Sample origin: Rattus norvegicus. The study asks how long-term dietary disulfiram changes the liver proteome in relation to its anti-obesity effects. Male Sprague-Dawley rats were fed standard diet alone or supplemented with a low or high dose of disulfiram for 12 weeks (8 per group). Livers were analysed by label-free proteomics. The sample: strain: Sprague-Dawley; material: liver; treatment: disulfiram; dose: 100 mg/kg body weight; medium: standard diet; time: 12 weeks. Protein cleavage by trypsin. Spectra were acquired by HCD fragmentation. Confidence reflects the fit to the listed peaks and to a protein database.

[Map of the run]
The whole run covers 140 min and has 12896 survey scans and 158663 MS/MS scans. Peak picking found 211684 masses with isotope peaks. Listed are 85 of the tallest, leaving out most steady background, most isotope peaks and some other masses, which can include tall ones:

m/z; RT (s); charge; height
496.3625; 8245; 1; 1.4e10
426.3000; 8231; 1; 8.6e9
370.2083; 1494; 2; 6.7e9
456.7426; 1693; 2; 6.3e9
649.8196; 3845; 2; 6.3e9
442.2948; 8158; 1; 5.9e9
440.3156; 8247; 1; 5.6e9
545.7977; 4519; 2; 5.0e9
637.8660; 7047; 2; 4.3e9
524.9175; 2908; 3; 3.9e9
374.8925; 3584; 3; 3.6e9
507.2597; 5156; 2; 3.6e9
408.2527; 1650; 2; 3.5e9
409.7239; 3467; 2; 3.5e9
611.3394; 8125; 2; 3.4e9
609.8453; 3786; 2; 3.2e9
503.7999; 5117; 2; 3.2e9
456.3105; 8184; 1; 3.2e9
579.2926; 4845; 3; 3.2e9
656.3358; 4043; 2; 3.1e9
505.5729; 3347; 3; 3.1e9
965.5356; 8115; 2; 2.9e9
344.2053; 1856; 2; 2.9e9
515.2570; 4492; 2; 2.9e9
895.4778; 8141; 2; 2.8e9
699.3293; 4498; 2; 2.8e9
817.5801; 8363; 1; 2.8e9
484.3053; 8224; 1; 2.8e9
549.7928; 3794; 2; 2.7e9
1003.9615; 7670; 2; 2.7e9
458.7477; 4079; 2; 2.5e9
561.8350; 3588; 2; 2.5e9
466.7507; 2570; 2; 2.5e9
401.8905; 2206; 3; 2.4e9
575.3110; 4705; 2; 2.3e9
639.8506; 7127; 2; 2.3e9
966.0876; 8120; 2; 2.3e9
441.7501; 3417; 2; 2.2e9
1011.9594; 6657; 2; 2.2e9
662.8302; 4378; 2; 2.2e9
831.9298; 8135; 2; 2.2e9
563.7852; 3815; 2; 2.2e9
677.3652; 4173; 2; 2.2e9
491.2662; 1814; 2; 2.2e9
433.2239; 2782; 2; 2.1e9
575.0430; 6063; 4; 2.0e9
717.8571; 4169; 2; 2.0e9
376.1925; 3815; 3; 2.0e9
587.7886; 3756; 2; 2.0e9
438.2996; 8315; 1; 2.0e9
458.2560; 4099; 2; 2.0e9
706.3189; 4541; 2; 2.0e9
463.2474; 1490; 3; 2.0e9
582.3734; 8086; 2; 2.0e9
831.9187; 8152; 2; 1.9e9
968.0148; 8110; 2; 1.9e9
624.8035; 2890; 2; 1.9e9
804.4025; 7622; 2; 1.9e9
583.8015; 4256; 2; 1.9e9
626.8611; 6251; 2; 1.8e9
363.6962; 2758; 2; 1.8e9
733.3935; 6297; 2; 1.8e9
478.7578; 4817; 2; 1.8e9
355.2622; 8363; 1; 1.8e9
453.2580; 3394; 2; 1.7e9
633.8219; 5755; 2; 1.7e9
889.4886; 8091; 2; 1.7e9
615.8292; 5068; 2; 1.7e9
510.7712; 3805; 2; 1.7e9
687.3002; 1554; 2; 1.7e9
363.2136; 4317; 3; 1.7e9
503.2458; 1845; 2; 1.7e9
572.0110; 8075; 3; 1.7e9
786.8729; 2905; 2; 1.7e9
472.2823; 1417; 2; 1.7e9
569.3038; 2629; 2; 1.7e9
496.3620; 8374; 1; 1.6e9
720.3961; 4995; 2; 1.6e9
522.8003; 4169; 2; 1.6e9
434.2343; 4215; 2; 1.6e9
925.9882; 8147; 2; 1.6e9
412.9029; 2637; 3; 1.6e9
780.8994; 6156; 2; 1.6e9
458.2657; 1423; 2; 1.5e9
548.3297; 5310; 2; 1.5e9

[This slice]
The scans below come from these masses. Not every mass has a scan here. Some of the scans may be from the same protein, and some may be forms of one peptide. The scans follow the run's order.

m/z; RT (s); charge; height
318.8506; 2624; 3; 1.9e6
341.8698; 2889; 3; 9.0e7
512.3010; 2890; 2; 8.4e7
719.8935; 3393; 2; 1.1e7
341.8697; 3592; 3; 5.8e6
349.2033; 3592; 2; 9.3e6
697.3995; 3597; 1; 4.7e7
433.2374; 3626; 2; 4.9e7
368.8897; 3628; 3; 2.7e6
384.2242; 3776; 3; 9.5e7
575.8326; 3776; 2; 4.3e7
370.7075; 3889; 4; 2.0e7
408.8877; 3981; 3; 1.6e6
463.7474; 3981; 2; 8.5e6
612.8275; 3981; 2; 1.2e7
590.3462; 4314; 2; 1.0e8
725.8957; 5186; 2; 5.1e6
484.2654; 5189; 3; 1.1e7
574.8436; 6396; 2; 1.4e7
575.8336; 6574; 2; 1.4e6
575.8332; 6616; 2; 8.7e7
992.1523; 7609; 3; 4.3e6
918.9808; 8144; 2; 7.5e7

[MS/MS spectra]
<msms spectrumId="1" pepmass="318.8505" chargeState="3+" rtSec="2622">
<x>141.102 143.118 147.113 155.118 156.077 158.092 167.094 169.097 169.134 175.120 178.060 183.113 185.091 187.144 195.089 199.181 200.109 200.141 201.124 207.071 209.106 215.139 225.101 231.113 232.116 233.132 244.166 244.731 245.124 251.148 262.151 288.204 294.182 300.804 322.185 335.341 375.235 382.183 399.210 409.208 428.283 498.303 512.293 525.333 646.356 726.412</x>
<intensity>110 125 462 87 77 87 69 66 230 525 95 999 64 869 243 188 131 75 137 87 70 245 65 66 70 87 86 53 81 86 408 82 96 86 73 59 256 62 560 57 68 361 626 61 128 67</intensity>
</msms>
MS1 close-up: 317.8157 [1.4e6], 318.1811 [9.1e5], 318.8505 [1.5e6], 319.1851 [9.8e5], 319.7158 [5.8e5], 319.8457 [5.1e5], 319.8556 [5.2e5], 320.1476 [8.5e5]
Best hit: EVTLIHSR (prob. 99%)
From: Ferroptosis suppressor protein 1 (Aifm2, D4AA14)
Ions assigned: 512.29 is y4; 399.21 is y3; 175.12 is y1; 262.15 is y2; 201.12 is a2; 200.11 is y3++; 158.09 is y1-NH3; 245.12 is y2-NH3; 382.18 is y3-NH3

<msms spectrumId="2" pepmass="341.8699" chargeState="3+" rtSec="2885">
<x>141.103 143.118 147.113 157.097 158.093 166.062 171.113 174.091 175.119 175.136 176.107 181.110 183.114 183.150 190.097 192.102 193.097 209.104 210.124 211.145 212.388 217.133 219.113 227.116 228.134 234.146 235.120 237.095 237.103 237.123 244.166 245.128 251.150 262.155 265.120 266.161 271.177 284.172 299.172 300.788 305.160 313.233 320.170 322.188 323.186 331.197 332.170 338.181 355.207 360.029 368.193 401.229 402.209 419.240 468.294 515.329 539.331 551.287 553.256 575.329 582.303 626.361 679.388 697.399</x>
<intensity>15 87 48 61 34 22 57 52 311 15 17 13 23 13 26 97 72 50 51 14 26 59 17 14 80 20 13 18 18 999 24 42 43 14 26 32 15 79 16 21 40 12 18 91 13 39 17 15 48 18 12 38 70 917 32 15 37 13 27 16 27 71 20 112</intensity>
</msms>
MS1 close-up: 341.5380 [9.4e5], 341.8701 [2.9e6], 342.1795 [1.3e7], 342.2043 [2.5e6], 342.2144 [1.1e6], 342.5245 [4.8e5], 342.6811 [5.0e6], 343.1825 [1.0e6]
Best hit: VAGVASALAHK (prob. 99%)
From: Hemoglobin subunit beta-1 (Hbb, P02091) (or a close relative)
Ions assigned: 697.40 is y7; 143.12 is a2; 228.13 is b3; 284.17 is y2; 626.36 is y6; 171.11 is b2; 210.12 is b3-H2O; 355.21 is y3; 147.11 is y1; 539.33 is y5; 266.16 is y2-H2O; 468.29 is y4; 679.39 is y7-H2O; 338.18 is y3-NH3

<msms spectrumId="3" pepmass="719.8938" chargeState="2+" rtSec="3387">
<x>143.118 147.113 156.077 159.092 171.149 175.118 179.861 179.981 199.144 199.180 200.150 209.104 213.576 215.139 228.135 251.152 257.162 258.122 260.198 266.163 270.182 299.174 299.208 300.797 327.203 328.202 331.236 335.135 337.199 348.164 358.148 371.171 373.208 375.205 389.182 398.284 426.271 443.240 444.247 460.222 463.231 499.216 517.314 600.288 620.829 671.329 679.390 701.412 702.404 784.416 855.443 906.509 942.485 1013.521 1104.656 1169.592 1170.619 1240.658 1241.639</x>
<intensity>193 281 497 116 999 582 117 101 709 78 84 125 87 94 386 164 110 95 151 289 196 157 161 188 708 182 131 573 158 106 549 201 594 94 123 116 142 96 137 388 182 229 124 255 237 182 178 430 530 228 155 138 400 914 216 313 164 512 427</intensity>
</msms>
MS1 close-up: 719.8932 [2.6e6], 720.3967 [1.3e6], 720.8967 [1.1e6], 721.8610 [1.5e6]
Best hit: VVAGVASALAHKYH[Oxidation] (prob. 30%)
From: Hemoglobin subunit beta-1 (Hbb, P02091) (or a close relative), if the peptide is right
Ions assigned: 171.15 is a2; 1013.52 is y9; 199.14 is b2; 327.20 is b4; 335.14 is y2; 1240.66 is y12; 942.49 is y8; 228.14 is internal VAG; 1169.59 is y11; 266.16 is internal HK; 600.29 is y4; 620.83 is y12++; 784.42 is y6; 1104.66 is b12; 270.18 is b3; 671.33 is y5; 463.23 is y3; 299.21 is a4; 337.20 is internal AHK; 299.17 is internal AGVA; 855.44 is y7; 426.27 is b5; 209.10 is internal AH

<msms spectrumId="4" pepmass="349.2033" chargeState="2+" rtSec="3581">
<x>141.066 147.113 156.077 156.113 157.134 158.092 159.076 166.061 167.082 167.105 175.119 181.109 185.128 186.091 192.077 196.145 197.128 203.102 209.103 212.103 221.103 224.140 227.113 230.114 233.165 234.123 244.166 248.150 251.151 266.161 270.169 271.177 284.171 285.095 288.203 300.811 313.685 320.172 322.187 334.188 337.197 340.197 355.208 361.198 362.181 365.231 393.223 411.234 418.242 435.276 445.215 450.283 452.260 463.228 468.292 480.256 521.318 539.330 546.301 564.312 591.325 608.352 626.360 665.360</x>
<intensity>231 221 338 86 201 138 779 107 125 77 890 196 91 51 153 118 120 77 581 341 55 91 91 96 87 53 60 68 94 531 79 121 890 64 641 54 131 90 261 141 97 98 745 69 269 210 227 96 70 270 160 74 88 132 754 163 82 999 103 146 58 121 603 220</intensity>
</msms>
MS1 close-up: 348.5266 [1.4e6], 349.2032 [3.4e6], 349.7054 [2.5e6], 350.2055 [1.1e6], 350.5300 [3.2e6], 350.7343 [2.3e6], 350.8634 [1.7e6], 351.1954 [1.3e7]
Relative to scan 2, the neutral mass is about 326.20 Da lighter. The peaks in common include scan 2's y1, y2, y3, y4, y5 and y6.
Best hit: ASALAHK (prob. 99%)
From: Hemoglobin subunit beta-1 (Hbb, P02091) (or a close relative)
Ions assigned: 539.33 is y5; 284.17 is y2; 159.08 is b2; 468.29 is y4; 355.21 is y3; 626.36 is y6; 209.10 is internal AH; 266.16 is y2-H2O; 212.10 is b3-H2O; 322.19 is internal LAH; 141.07 is b2-H2O; 393.22 is internal ALAH; 147.11 is y1; 157.13 is internal AL-CO; 181.11 is internal AH-CO; 313.69 is y6++; 608.35 is y6-H2O; 340.20 is p-H2O++; 337.20 is y3-H2O; 230.11 is b3; 185.13 is internal AL; 270.17 is y5++; 450.28 is y4-H2O

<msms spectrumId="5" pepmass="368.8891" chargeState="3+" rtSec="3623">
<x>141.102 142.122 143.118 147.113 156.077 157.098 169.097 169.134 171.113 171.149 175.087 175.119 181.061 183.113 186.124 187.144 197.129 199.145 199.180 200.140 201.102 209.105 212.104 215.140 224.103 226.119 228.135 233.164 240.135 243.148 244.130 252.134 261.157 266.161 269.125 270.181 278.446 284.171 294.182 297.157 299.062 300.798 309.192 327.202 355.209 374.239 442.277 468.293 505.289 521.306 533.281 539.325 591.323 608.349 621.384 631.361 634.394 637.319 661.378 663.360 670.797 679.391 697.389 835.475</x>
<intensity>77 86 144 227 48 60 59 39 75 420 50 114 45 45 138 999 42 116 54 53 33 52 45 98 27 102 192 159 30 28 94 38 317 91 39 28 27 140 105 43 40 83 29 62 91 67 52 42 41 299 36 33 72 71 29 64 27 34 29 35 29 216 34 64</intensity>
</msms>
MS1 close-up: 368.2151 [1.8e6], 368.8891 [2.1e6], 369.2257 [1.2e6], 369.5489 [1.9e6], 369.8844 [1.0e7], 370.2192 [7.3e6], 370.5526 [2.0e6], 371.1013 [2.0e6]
Relative to scan 2, the neutral mass is about 81.06 Da heavier. The peaks in common include scan 2's y1, y2, y3, y4 and y5.
Best hit: VVAGVAS[Dehydrated]ALAHK (prob. 90%)
From: Hemoglobin subunit beta-1 (Hbb, P02091) (or a close relative)
Ions assigned: 171.15 is a2; 147.11 is y1; 679.39 is y7; 228.14 is internal VAG; 284.17 is y2; 199.15 is b2; 355.21 is y3; 266.16 is y2-H2O; 591.32 is y6-NH3; 608.35 is y6; 835.48 is y9; 327.20 is b4; 212.10 is internal AS[Dehydrated]A; 297.16 is internal GVAS[Dehydrated]; 468.29 is y4; 539.33 is y5; 240.14 is internal VAS[Dehydrated]; 661.38 is y7-H2O; 309.19 is b4-H2O; 270.18 is b3

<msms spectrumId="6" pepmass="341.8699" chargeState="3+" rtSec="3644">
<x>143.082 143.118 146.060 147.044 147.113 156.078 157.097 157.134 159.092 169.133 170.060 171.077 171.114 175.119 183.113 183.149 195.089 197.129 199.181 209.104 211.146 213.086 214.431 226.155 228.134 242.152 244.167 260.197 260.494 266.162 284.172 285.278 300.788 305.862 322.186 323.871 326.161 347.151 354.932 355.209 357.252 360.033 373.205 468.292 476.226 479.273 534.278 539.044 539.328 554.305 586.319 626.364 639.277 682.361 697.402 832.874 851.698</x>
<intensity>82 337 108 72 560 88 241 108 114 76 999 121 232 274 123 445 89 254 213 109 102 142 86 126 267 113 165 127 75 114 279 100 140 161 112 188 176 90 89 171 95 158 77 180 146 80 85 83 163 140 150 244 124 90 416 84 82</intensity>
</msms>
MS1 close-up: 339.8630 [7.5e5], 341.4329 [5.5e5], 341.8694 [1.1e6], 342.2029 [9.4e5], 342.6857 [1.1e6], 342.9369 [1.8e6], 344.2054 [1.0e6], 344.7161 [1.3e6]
Same precursor as scan 2, but 13 min later. Shared peaks include that scan's b3, y1, y2, y3, y4, y5, y6 and y7.
Best hit: VAGVASALAHK (prob. 99%)
From: Hemoglobin subunit beta-1 (Hbb, P02091) (or a close relative)
Ions assigned: 147.11 is y1; 697.40 is y7; 143.12 is a2; 284.17 is y2; 228.13 is b3; 626.36 is y6; 171.11 is b2; 468.29 is y4; 355.21 is y3; 539.33 is y5; 266.16 is y2-H2O; 322.19 is internal LAH

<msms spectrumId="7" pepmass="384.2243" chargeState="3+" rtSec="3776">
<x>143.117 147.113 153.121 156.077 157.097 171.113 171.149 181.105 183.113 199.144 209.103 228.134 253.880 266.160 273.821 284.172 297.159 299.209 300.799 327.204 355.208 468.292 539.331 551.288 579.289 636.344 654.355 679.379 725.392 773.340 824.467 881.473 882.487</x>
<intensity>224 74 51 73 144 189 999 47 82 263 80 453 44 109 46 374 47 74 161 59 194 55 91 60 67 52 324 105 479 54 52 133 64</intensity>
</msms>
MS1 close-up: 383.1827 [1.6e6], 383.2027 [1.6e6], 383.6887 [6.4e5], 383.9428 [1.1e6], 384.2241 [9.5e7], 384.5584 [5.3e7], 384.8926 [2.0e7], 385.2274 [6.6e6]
Relative to scan 5, this peptide measures about 46.01 Da heavier. Shared peaks include scan 5's b2, b4, y1, y2, y3, y4 and y5. Shifted by that mass: that scan's y6 to 654.36, y7 to 725.39, y9 to 881.47.
Best hit: VVAGVAS[Formyl]ALAHK (prob. 90%)
From: Hemoglobin subunit beta-1 (Hbb, P02091) (or a close relative)
Ions assigned: 171.15 is a2; 725.39 is y7; 228.13 is internal VAG; 284.17 is y2; 654.36 is y6; 199.14 is b2; 143.12 is internal VA-CO; 355.21 is y3; 171.11 is internal VA; 157.10 is internal GV; 881.47 is y9; 266.16 is y2-H2O; 539.33 is y5; 209.10 is internal AH; 147.11 is y1; 299.21 is a4; 327.20 is b4; 468.29 is y4; 636.34 is y6-H2O; 824.47 is y8

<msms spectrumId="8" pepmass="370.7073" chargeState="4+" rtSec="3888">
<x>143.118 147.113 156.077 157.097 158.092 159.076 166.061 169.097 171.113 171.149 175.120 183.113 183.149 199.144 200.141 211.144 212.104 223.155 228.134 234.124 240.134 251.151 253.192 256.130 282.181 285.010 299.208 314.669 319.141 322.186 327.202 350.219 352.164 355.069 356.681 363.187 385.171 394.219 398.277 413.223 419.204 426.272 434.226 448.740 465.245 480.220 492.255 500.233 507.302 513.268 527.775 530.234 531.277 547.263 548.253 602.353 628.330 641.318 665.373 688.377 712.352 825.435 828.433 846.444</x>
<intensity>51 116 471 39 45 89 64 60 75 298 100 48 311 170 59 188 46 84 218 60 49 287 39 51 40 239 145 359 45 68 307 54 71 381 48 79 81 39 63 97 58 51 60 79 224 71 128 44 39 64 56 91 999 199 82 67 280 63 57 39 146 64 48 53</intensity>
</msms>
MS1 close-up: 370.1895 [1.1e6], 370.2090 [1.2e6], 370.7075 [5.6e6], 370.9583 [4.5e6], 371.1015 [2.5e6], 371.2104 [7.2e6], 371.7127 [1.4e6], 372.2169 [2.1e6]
Best hit: VVAGVASALAH[Carbamidomethyl]KYH (prob. 40%); else VVAGVASALAHK[Carbamidomethyl]YH (prob. 35%)
Localization is not certain.
From: Hemoglobin subunit beta-1 (Hbb, P02091) (or a close relative), if the peptide is right
Ions assigned (first sequence): 156.08 is y1; 327.20 is b4; 171.15 is a2; 228.13 is internal VAG; 199.14 is b2; 712.35 is y5; 299.21 is a4; 492.26 is y8++; 413.22 is y6++; 448.74 is y7++; 825.44 is y6; 641.32 is y4; 398.28 is a5; 527.78 is y9++; 426.27 is b5; 356.68 is y5++; 319.14 is y2; 507.30 is internal LAH[Carbamidomethyl]K; 394.22 is internal AH[Carbamidomethyl]K

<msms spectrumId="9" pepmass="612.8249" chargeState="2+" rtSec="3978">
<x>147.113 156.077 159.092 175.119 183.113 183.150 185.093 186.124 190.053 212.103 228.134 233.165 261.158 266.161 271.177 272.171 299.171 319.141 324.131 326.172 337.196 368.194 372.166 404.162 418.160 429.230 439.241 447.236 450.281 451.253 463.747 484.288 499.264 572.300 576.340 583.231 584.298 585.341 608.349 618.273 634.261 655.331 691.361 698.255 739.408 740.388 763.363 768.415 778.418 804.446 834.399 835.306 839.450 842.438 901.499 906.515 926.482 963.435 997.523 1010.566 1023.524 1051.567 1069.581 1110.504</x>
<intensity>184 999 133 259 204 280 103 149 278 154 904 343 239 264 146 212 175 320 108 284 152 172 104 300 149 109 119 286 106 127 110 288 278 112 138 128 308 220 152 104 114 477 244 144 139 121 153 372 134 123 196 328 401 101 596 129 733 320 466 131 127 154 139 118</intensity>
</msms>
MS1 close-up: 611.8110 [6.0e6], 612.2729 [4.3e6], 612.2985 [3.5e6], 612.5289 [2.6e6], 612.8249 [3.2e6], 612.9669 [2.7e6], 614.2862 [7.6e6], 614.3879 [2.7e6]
Best hit: AGVASALAHKYH (prob. 99%)
From: Hemoglobin subunit beta-1 (Hbb, P02091) (or a close relative)
Ions assigned: 156.08 is y1; 228.13 is b3; 926.48 is y8; 655.33 is y5; 997.52 is y9; 839.45 is y7; 768.42 is y6; 319.14 is y2; 584.30 is y4; 447.24 is y3; 499.26 is y9++; 266.16 is internal HK; 299.17 is b4; 368.19 is b5-H2O; 1051.57 is b11-H2O; 337.20 is internal AHK; 271.18 is a4; 1069.58 is b11; 778.42 is b9; 906.52 is b10; 463.75 is y8++; 450.28 is internal LAHK

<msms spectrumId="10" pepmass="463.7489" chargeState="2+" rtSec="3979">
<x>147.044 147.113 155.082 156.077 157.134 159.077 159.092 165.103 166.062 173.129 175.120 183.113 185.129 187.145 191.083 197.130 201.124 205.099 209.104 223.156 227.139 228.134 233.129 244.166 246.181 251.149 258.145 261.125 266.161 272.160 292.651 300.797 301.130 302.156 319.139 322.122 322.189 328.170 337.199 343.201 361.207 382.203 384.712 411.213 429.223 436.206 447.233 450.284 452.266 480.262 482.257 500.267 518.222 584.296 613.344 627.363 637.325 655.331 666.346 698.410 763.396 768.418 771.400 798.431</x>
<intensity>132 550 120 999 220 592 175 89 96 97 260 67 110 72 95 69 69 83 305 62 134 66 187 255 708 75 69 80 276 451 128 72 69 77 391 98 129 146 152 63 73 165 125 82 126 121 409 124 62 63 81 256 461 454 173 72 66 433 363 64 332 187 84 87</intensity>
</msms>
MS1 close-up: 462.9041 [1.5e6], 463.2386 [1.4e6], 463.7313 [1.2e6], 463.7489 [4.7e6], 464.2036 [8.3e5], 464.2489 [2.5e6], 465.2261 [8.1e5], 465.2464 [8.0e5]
Against scan 9, the neutral mass is about 298.15 Da lighter. The two peak together, so the shorter may have broken off the longer in the ion source. Recurring here: that scan's y1, y2, y3, y4, y5 and y6. Shifted by that mass: scan 9's b9 to 480.26 (b5 here).
Best hit: SALAHKYH (prob. 90%)
From: Hemoglobin subunit beta-1 (Hbb, P02091) (or a close relative)
Ions assigned: 156.08 is y1; 159.08 is b2; 584.30 is y4; 272.16 is b3; 655.33 is y5; 447.23 is y3; 319.14 is y2; 244.17 is a3; 768.42 is y6; 337.20 is internal AHK; 328.17 is y5++; 322.19 is internal LAH; 292.65 is y4++; 429.22 is y3-H2O; 384.71 is y6++; 450.28 is internal LAHK; 301.13 is y2-H2O; 480.26 is b5; 343.20 is b4; 452.27 is a5

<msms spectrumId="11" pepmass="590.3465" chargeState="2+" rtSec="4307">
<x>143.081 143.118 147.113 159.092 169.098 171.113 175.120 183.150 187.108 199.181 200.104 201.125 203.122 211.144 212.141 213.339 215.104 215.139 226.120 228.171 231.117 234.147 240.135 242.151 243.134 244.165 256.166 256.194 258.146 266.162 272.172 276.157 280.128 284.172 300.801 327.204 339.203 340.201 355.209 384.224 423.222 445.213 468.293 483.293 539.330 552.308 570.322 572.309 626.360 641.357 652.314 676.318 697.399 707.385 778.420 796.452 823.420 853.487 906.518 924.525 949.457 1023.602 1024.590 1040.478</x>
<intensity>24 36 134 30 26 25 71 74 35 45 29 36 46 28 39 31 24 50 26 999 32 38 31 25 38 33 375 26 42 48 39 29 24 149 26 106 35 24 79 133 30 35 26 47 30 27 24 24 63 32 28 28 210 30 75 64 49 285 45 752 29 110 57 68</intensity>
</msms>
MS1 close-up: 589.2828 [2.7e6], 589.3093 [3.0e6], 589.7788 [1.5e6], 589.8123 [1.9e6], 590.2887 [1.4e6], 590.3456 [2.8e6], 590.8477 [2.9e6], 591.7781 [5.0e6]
Against scan 7, the neutral mass is about 29.03 Da heavier. The peaks in common include that scan's y1, y2, y3, y4 and y5. Moved by the same mass: scan 7's y8 to 853.49 (y9 here).
Best hit: [Carbamidomethyl]-VVAGVASALAHK (prob. 85%)
From: Hemoglobin subunit beta-1 (Hbb, P02091) (or a close relative)
Ions assigned: 228.17 is a2; 924.53 is y10; 256.17 is b2; 853.49 is y9; 697.40 is y7; 284.17 is y2; 147.11 is y1; 384.22 is b4; 1023.60 is y11; 327.20 is b3; 355.21 is y3; 626.36 is y6; 266.16 is y2-H2O; 483.29 is b5; 906.52 is y10-H2O; 258.15 is internal VAS; 143.12 is internal VA-CO; 641.36 is b7; 240.14 is internal VAS-H2O; 539.33 is y5; 468.29 is y4; 171.11 is internal VA; 340.20 is y7-H2O++

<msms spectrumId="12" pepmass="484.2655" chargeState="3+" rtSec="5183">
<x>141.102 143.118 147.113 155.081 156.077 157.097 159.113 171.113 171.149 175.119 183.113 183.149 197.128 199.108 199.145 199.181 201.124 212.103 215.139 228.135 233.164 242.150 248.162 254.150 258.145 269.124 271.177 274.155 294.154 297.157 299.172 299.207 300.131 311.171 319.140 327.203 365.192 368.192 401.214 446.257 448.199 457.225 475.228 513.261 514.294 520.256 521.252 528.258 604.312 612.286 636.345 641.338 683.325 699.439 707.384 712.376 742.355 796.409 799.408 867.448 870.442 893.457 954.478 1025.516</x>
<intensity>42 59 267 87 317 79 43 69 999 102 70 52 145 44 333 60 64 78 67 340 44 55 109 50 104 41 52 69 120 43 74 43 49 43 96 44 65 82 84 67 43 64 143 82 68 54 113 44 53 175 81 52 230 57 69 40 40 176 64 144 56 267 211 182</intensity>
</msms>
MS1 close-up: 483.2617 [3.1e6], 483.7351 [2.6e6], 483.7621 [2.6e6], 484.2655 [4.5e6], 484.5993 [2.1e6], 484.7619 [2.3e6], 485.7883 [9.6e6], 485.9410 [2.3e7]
Relative to scan 7, this peptide measures about 300.12 Da heavier. The peaks in common include scan 7's b2 and b4. Moved by the same mass: scan 7's y6 to 954.48 (y8 here), y7 to 1025.52 (y9 here).
Best hit: VVAGVASALAHK[Formyl]YH (prob. 90%)
From: Hemoglobin subunit beta-1 (Hbb, P02091) (or a close relative)
Ions assigned: 171.15 is a2; 228.14 is internal VAG; 199.15 is b2; 156.08 is y1; 683.33 is y5; 954.48 is y8; 1025.52 is y9; 796.41 is y6; 612.29 is y4; 867.45 is y7; 475.23 is y3; 294.15 is internal HK[Formyl]; 258.15 is internal VAS; 319.14 is y2; 513.26 is y9++; 157.10 is internal GV; 299.17 is internal AGVA; 171.11 is internal VA; 365.19 is internal AHK[Formyl]; 143.12 is internal VA-CO; 327.20 is b4; 528.26 is internal AHK[Formyl]Y; 299.21 is a4

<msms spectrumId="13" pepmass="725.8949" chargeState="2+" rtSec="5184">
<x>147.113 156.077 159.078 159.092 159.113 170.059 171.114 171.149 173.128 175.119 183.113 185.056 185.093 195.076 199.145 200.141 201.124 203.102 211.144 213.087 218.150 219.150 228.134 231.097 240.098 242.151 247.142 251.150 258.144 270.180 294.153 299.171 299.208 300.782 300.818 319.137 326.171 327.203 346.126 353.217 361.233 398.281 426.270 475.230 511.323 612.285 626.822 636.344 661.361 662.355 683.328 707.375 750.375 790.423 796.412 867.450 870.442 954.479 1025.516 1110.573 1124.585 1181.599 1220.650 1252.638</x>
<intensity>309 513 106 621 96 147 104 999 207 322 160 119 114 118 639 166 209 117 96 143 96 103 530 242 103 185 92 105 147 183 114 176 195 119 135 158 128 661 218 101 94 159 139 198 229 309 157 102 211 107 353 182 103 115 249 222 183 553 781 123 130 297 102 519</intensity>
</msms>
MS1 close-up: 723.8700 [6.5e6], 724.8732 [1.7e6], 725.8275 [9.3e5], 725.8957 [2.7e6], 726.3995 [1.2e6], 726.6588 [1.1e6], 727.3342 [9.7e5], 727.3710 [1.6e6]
The same neutral mass as scan 12, in a different charge state and at about the same time. The peaks in common include scan 12's y2, y3, y4, y5, y6, y7, y8 and y9.
Best hit: VVAGVASALAHK[Formyl]YH (prob. 90%)
From: Hemoglobin subunit beta-1 (Hbb, P02091) (or a close relative)
Ions assigned: 171.15 is a2; 1025.52 is y9; 327.20 is b4; 199.15 is b2; 954.48 is y8; 228.13 is internal VAG; 1252.64 is y12; 156.08 is y1; 683.33 is y5; 612.29 is y4; 1181.60 is y11; 796.41 is y6; 867.45 is y7; 475.23 is y3; 299.21 is a4; 270.18 is b3; 299.17 is internal AGVA; 319.14 is y2; 626.82 is y12++; 258.14 is internal VAS; 426.27 is b5; 1124.59 is y10; 294.15 is internal HK[Formyl]; 159.08 is internal AS; 171.11 is internal VA

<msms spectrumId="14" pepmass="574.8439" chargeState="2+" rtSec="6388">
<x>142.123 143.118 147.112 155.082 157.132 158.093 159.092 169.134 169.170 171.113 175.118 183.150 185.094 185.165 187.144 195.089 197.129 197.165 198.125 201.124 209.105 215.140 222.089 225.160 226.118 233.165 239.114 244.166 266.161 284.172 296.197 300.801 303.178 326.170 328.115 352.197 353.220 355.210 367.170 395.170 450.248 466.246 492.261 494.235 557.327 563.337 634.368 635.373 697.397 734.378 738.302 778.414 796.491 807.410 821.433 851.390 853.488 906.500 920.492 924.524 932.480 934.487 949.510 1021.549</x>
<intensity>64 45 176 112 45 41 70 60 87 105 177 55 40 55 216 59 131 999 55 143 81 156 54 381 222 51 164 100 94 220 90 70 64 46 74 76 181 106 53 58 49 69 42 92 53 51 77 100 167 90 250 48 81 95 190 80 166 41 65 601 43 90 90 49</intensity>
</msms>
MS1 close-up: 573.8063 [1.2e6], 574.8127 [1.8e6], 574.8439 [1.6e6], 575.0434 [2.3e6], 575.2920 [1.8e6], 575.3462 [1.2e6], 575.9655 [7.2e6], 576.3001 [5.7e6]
Against scan 11, this peptide measures about 31.01 Da lighter. Shared peaks include that scan's y1, y2, y3, y7, y9 and y10. Moved by the same mass: scan 11's b2 to 225.16, b3 to 296.20, b4 to 353.22.
Best hit: [Delta:H(2)C(2)]-VVAGVASALAHK (prob. 80%)
From: Hemoglobin subunit beta-1 (Hbb, P02091) (or a close relative), if the peptide is right
Ions assigned: 197.17 is a2; 924.52 is y10; 225.16 is b2; 284.17 is y2; 353.22 is b4; 147.11 is y1; 697.40 is y7; 853.49 is y9; 355.21 is y3; 171.11 is internal VA; 266.16 is y2-H2O; 296.20 is b3; 209.11 is internal AH; 143.12 is internal VA-CO

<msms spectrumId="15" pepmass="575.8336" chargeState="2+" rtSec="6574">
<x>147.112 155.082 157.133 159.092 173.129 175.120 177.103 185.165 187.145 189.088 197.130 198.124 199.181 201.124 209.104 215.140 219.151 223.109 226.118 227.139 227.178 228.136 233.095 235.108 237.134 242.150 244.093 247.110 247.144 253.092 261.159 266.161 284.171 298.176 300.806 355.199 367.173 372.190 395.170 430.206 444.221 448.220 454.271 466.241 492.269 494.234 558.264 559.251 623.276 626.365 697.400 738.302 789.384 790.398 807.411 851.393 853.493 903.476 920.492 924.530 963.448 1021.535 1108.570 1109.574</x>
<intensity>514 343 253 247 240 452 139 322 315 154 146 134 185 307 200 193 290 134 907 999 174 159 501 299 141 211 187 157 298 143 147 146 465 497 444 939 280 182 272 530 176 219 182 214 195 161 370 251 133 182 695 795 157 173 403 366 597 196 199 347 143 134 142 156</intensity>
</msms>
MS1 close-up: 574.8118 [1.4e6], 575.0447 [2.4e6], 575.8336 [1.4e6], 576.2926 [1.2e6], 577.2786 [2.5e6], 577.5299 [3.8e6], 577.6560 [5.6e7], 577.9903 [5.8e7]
Against scan 11, this peptide measures about 29.03 Da lighter. Recurring here: scan 11's y1, y2, y6, y7, y9 and y10. Moved by the same mass: scan 11's b2 to 227.14, b3 to 298.18, b4 to 355.20, b5 to 454.27.
Best hit: [Formyl]-VVAGVASALAHK (prob. 85%)
From: Hemoglobin subunit beta-1 (Hbb, P02091) (or a close relative)
Ions assigned: 227.14 is b2; 355.20 is b4; 697.40 is y7; 853.49 is y9; 147.11 is y1; 298.18 is b3; 284.17 is y2; 924.53 is y10; 454.27 is b5; 626.37 is y6; 228.14 is internal VAG; 266.16 is y2-H2O

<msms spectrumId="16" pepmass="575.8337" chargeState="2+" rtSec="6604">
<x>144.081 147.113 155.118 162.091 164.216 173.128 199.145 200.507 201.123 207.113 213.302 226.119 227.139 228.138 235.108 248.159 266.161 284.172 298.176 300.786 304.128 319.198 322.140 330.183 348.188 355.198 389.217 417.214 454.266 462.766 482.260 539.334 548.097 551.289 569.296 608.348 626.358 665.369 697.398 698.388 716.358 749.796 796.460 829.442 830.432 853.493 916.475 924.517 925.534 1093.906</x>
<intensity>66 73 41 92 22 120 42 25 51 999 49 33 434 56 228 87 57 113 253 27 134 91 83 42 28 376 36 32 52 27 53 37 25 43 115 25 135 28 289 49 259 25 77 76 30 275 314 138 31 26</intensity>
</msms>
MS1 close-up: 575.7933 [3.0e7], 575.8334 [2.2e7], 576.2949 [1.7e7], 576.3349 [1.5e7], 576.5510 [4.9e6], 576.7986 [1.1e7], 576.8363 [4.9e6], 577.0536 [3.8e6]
The same precursor as scan 15. The peaks in common include scan 15's b4, b5, y1, y2, y6, y7, y9 and y10.
Best hit: [Formyl]-VVAGVASALAHK (prob. 90%)
From: Hemoglobin subunit beta-1 (Hbb, P02091) (or a close relative)
Ions assigned: 227.14 is b2; 355.20 is b4; 697.40 is y7; 853.49 is y9; 298.18 is b3; 924.52 is y10; 626.36 is y6; 284.17 is y2; 796.46 is b9; 147.11 is y1; 266.16 is y2-H2O; 454.27 is b5; 199.15 is a2; 539.33 is y5; 462.77 is y10++; 608.35 is y6-H2O

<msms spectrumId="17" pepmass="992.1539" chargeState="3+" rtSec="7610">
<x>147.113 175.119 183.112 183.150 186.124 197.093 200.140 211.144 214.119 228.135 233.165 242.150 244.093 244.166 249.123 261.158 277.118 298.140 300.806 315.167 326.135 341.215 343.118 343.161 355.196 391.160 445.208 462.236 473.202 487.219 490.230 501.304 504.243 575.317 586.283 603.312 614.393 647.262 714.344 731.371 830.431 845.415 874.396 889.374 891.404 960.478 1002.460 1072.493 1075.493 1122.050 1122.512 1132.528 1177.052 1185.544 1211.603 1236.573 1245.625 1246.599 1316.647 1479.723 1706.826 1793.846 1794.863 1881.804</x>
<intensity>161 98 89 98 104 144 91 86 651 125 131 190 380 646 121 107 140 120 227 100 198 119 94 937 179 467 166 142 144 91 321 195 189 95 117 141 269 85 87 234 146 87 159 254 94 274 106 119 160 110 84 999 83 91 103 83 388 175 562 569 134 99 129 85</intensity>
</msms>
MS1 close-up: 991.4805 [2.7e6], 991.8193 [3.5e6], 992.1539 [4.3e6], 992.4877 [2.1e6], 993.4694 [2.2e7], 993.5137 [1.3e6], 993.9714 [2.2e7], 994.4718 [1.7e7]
Best hit: VNEFLQVEGYSNIYAIGDC[Carbamidomethyl]ADIKEPK picked at isotope +2 (prob. 85%); else VNEFLQVEGYSN[Deamidated]IYAIGDC[Carbamidomethyl]ADIKEPK picked at isotope +1 (prob. 15%)
Either deamidation, or the instrument picked a heavier isotope.
From: Ferroptosis suppressor protein 1 (Aifm2, D4AA14)
Ions assigned (first sequence): 1132.53 is y10; 343.16 is b3; 214.12 is b2; 244.17 is y2; 1479.72 is y13; 1316.65 is y12; 391.16 is internal NEF; 1245.63 is y11; 244.09 is internal NE; 490.23 is b4; 960.48 is y8; 614.39 is y5; 731.37 is b6; 326.14 is b3-NH3; 501.30 is y4; 242.15 is y4-H2O++; 504.24 is internal NEFL; 355.20 is y3-H2O; 147.11 is y1; 1075.49 is y9; 830.43 is b7; 473.20 is b4-NH3; 197.09 is b2-NH3; 462.24 is a4; 603.31 is b5; 277.12 is internal EF; 1706.83 is y15; 233.17 is internal FL-CO; 1794.86 is y16 isotope; 228.14 is internal QV; 249.12 is internal EF-CO; 341.22 is internal LQV; 586.28 is b5-NH3; 261.16 is internal FL; 186.12 is a2; 315.17 is a3; 1793.85 is y16; 575.32 is a5; 200.14 is internal QV-CO; 714.34 is b6-NH3; 845.42 is y15-NH3++; 1177.05 is y21-NH3++

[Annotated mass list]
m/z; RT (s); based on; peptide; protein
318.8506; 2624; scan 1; EVTLIHSR; Aifm2
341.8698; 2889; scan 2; VAGVASALAHK; Hbb (or a close relative)
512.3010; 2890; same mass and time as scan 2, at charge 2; VAGVASALAHK; Hbb (or a close relative)
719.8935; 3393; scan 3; VVAGVASALAHKYH[Oxidation] (only a guess); Hbb (or a close relative), if the peptide is right
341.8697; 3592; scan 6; VAGVASALAHK; Hbb (or a close relative)
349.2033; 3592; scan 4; ASALAHK; Hbb (or a close relative)
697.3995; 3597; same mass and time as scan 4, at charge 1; ASALAHK; Hbb (or a close relative)
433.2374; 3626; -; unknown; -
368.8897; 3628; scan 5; VVAGVAS[Dehydrated]ALAHK; Hbb (or a close relative)
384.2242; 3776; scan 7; VVAGVAS[Formyl]ALAHK; Hbb (or a close relative)
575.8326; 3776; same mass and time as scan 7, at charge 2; VVAGVAS[Formyl]ALAHK; Hbb (or a close relative)
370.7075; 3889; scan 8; VVAGVASALAH[Carbamidomethyl]KYH (only a guess); Hbb (or a close relative), if the peptide is right
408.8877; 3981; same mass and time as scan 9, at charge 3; AGVASALAHKYH; Hbb (or a close relative)
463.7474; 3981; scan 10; SALAHKYH; Hbb (or a close relative)
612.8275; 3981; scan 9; AGVASALAHKYH; Hbb (or a close relative)
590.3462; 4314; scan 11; [Carbamidomethyl]-VVAGVASALAHK; Hbb (or a close relative)
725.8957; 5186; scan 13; VVAGVASALAHK[Formyl]YH; Hbb (or a close relative)
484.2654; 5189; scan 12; VVAGVASALAHK[Formyl]YH; Hbb (or a close relative)
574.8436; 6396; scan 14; [Delta:H(2)C(2)]-VVAGVASALAHK (uncertain); Hbb (or a close relative), if the peptide is right
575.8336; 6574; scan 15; [Formyl]-VVAGVASALAHK; Hbb (or a close relative)
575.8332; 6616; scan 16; [Formyl]-VVAGVASALAHK; Hbb (or a close relative)
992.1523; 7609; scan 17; VNEFLQVEGYSNIYAIGDC[Carbamidomethyl]ADIKEPK picked at isotope +2; Aifm2
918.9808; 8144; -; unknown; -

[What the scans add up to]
- Scans 1 and 17: 2 peptides of Ferroptosis suppressor protein 1 (Aifm2, D4AA14). These scans cover residues 199-206 and 298-323 of its 403 residues.
- Scans 2, 4, 5, 6, 7, 9, 10, 11, 12, 13, 15 and 16: 6 peptides of Hemoglobin subunit beta-1 (Hbb, P02091). These scans cover residues 134-147 of its 147 residues. Each could also come from a close relative. Scans 3, 8 and 14 may belong here too.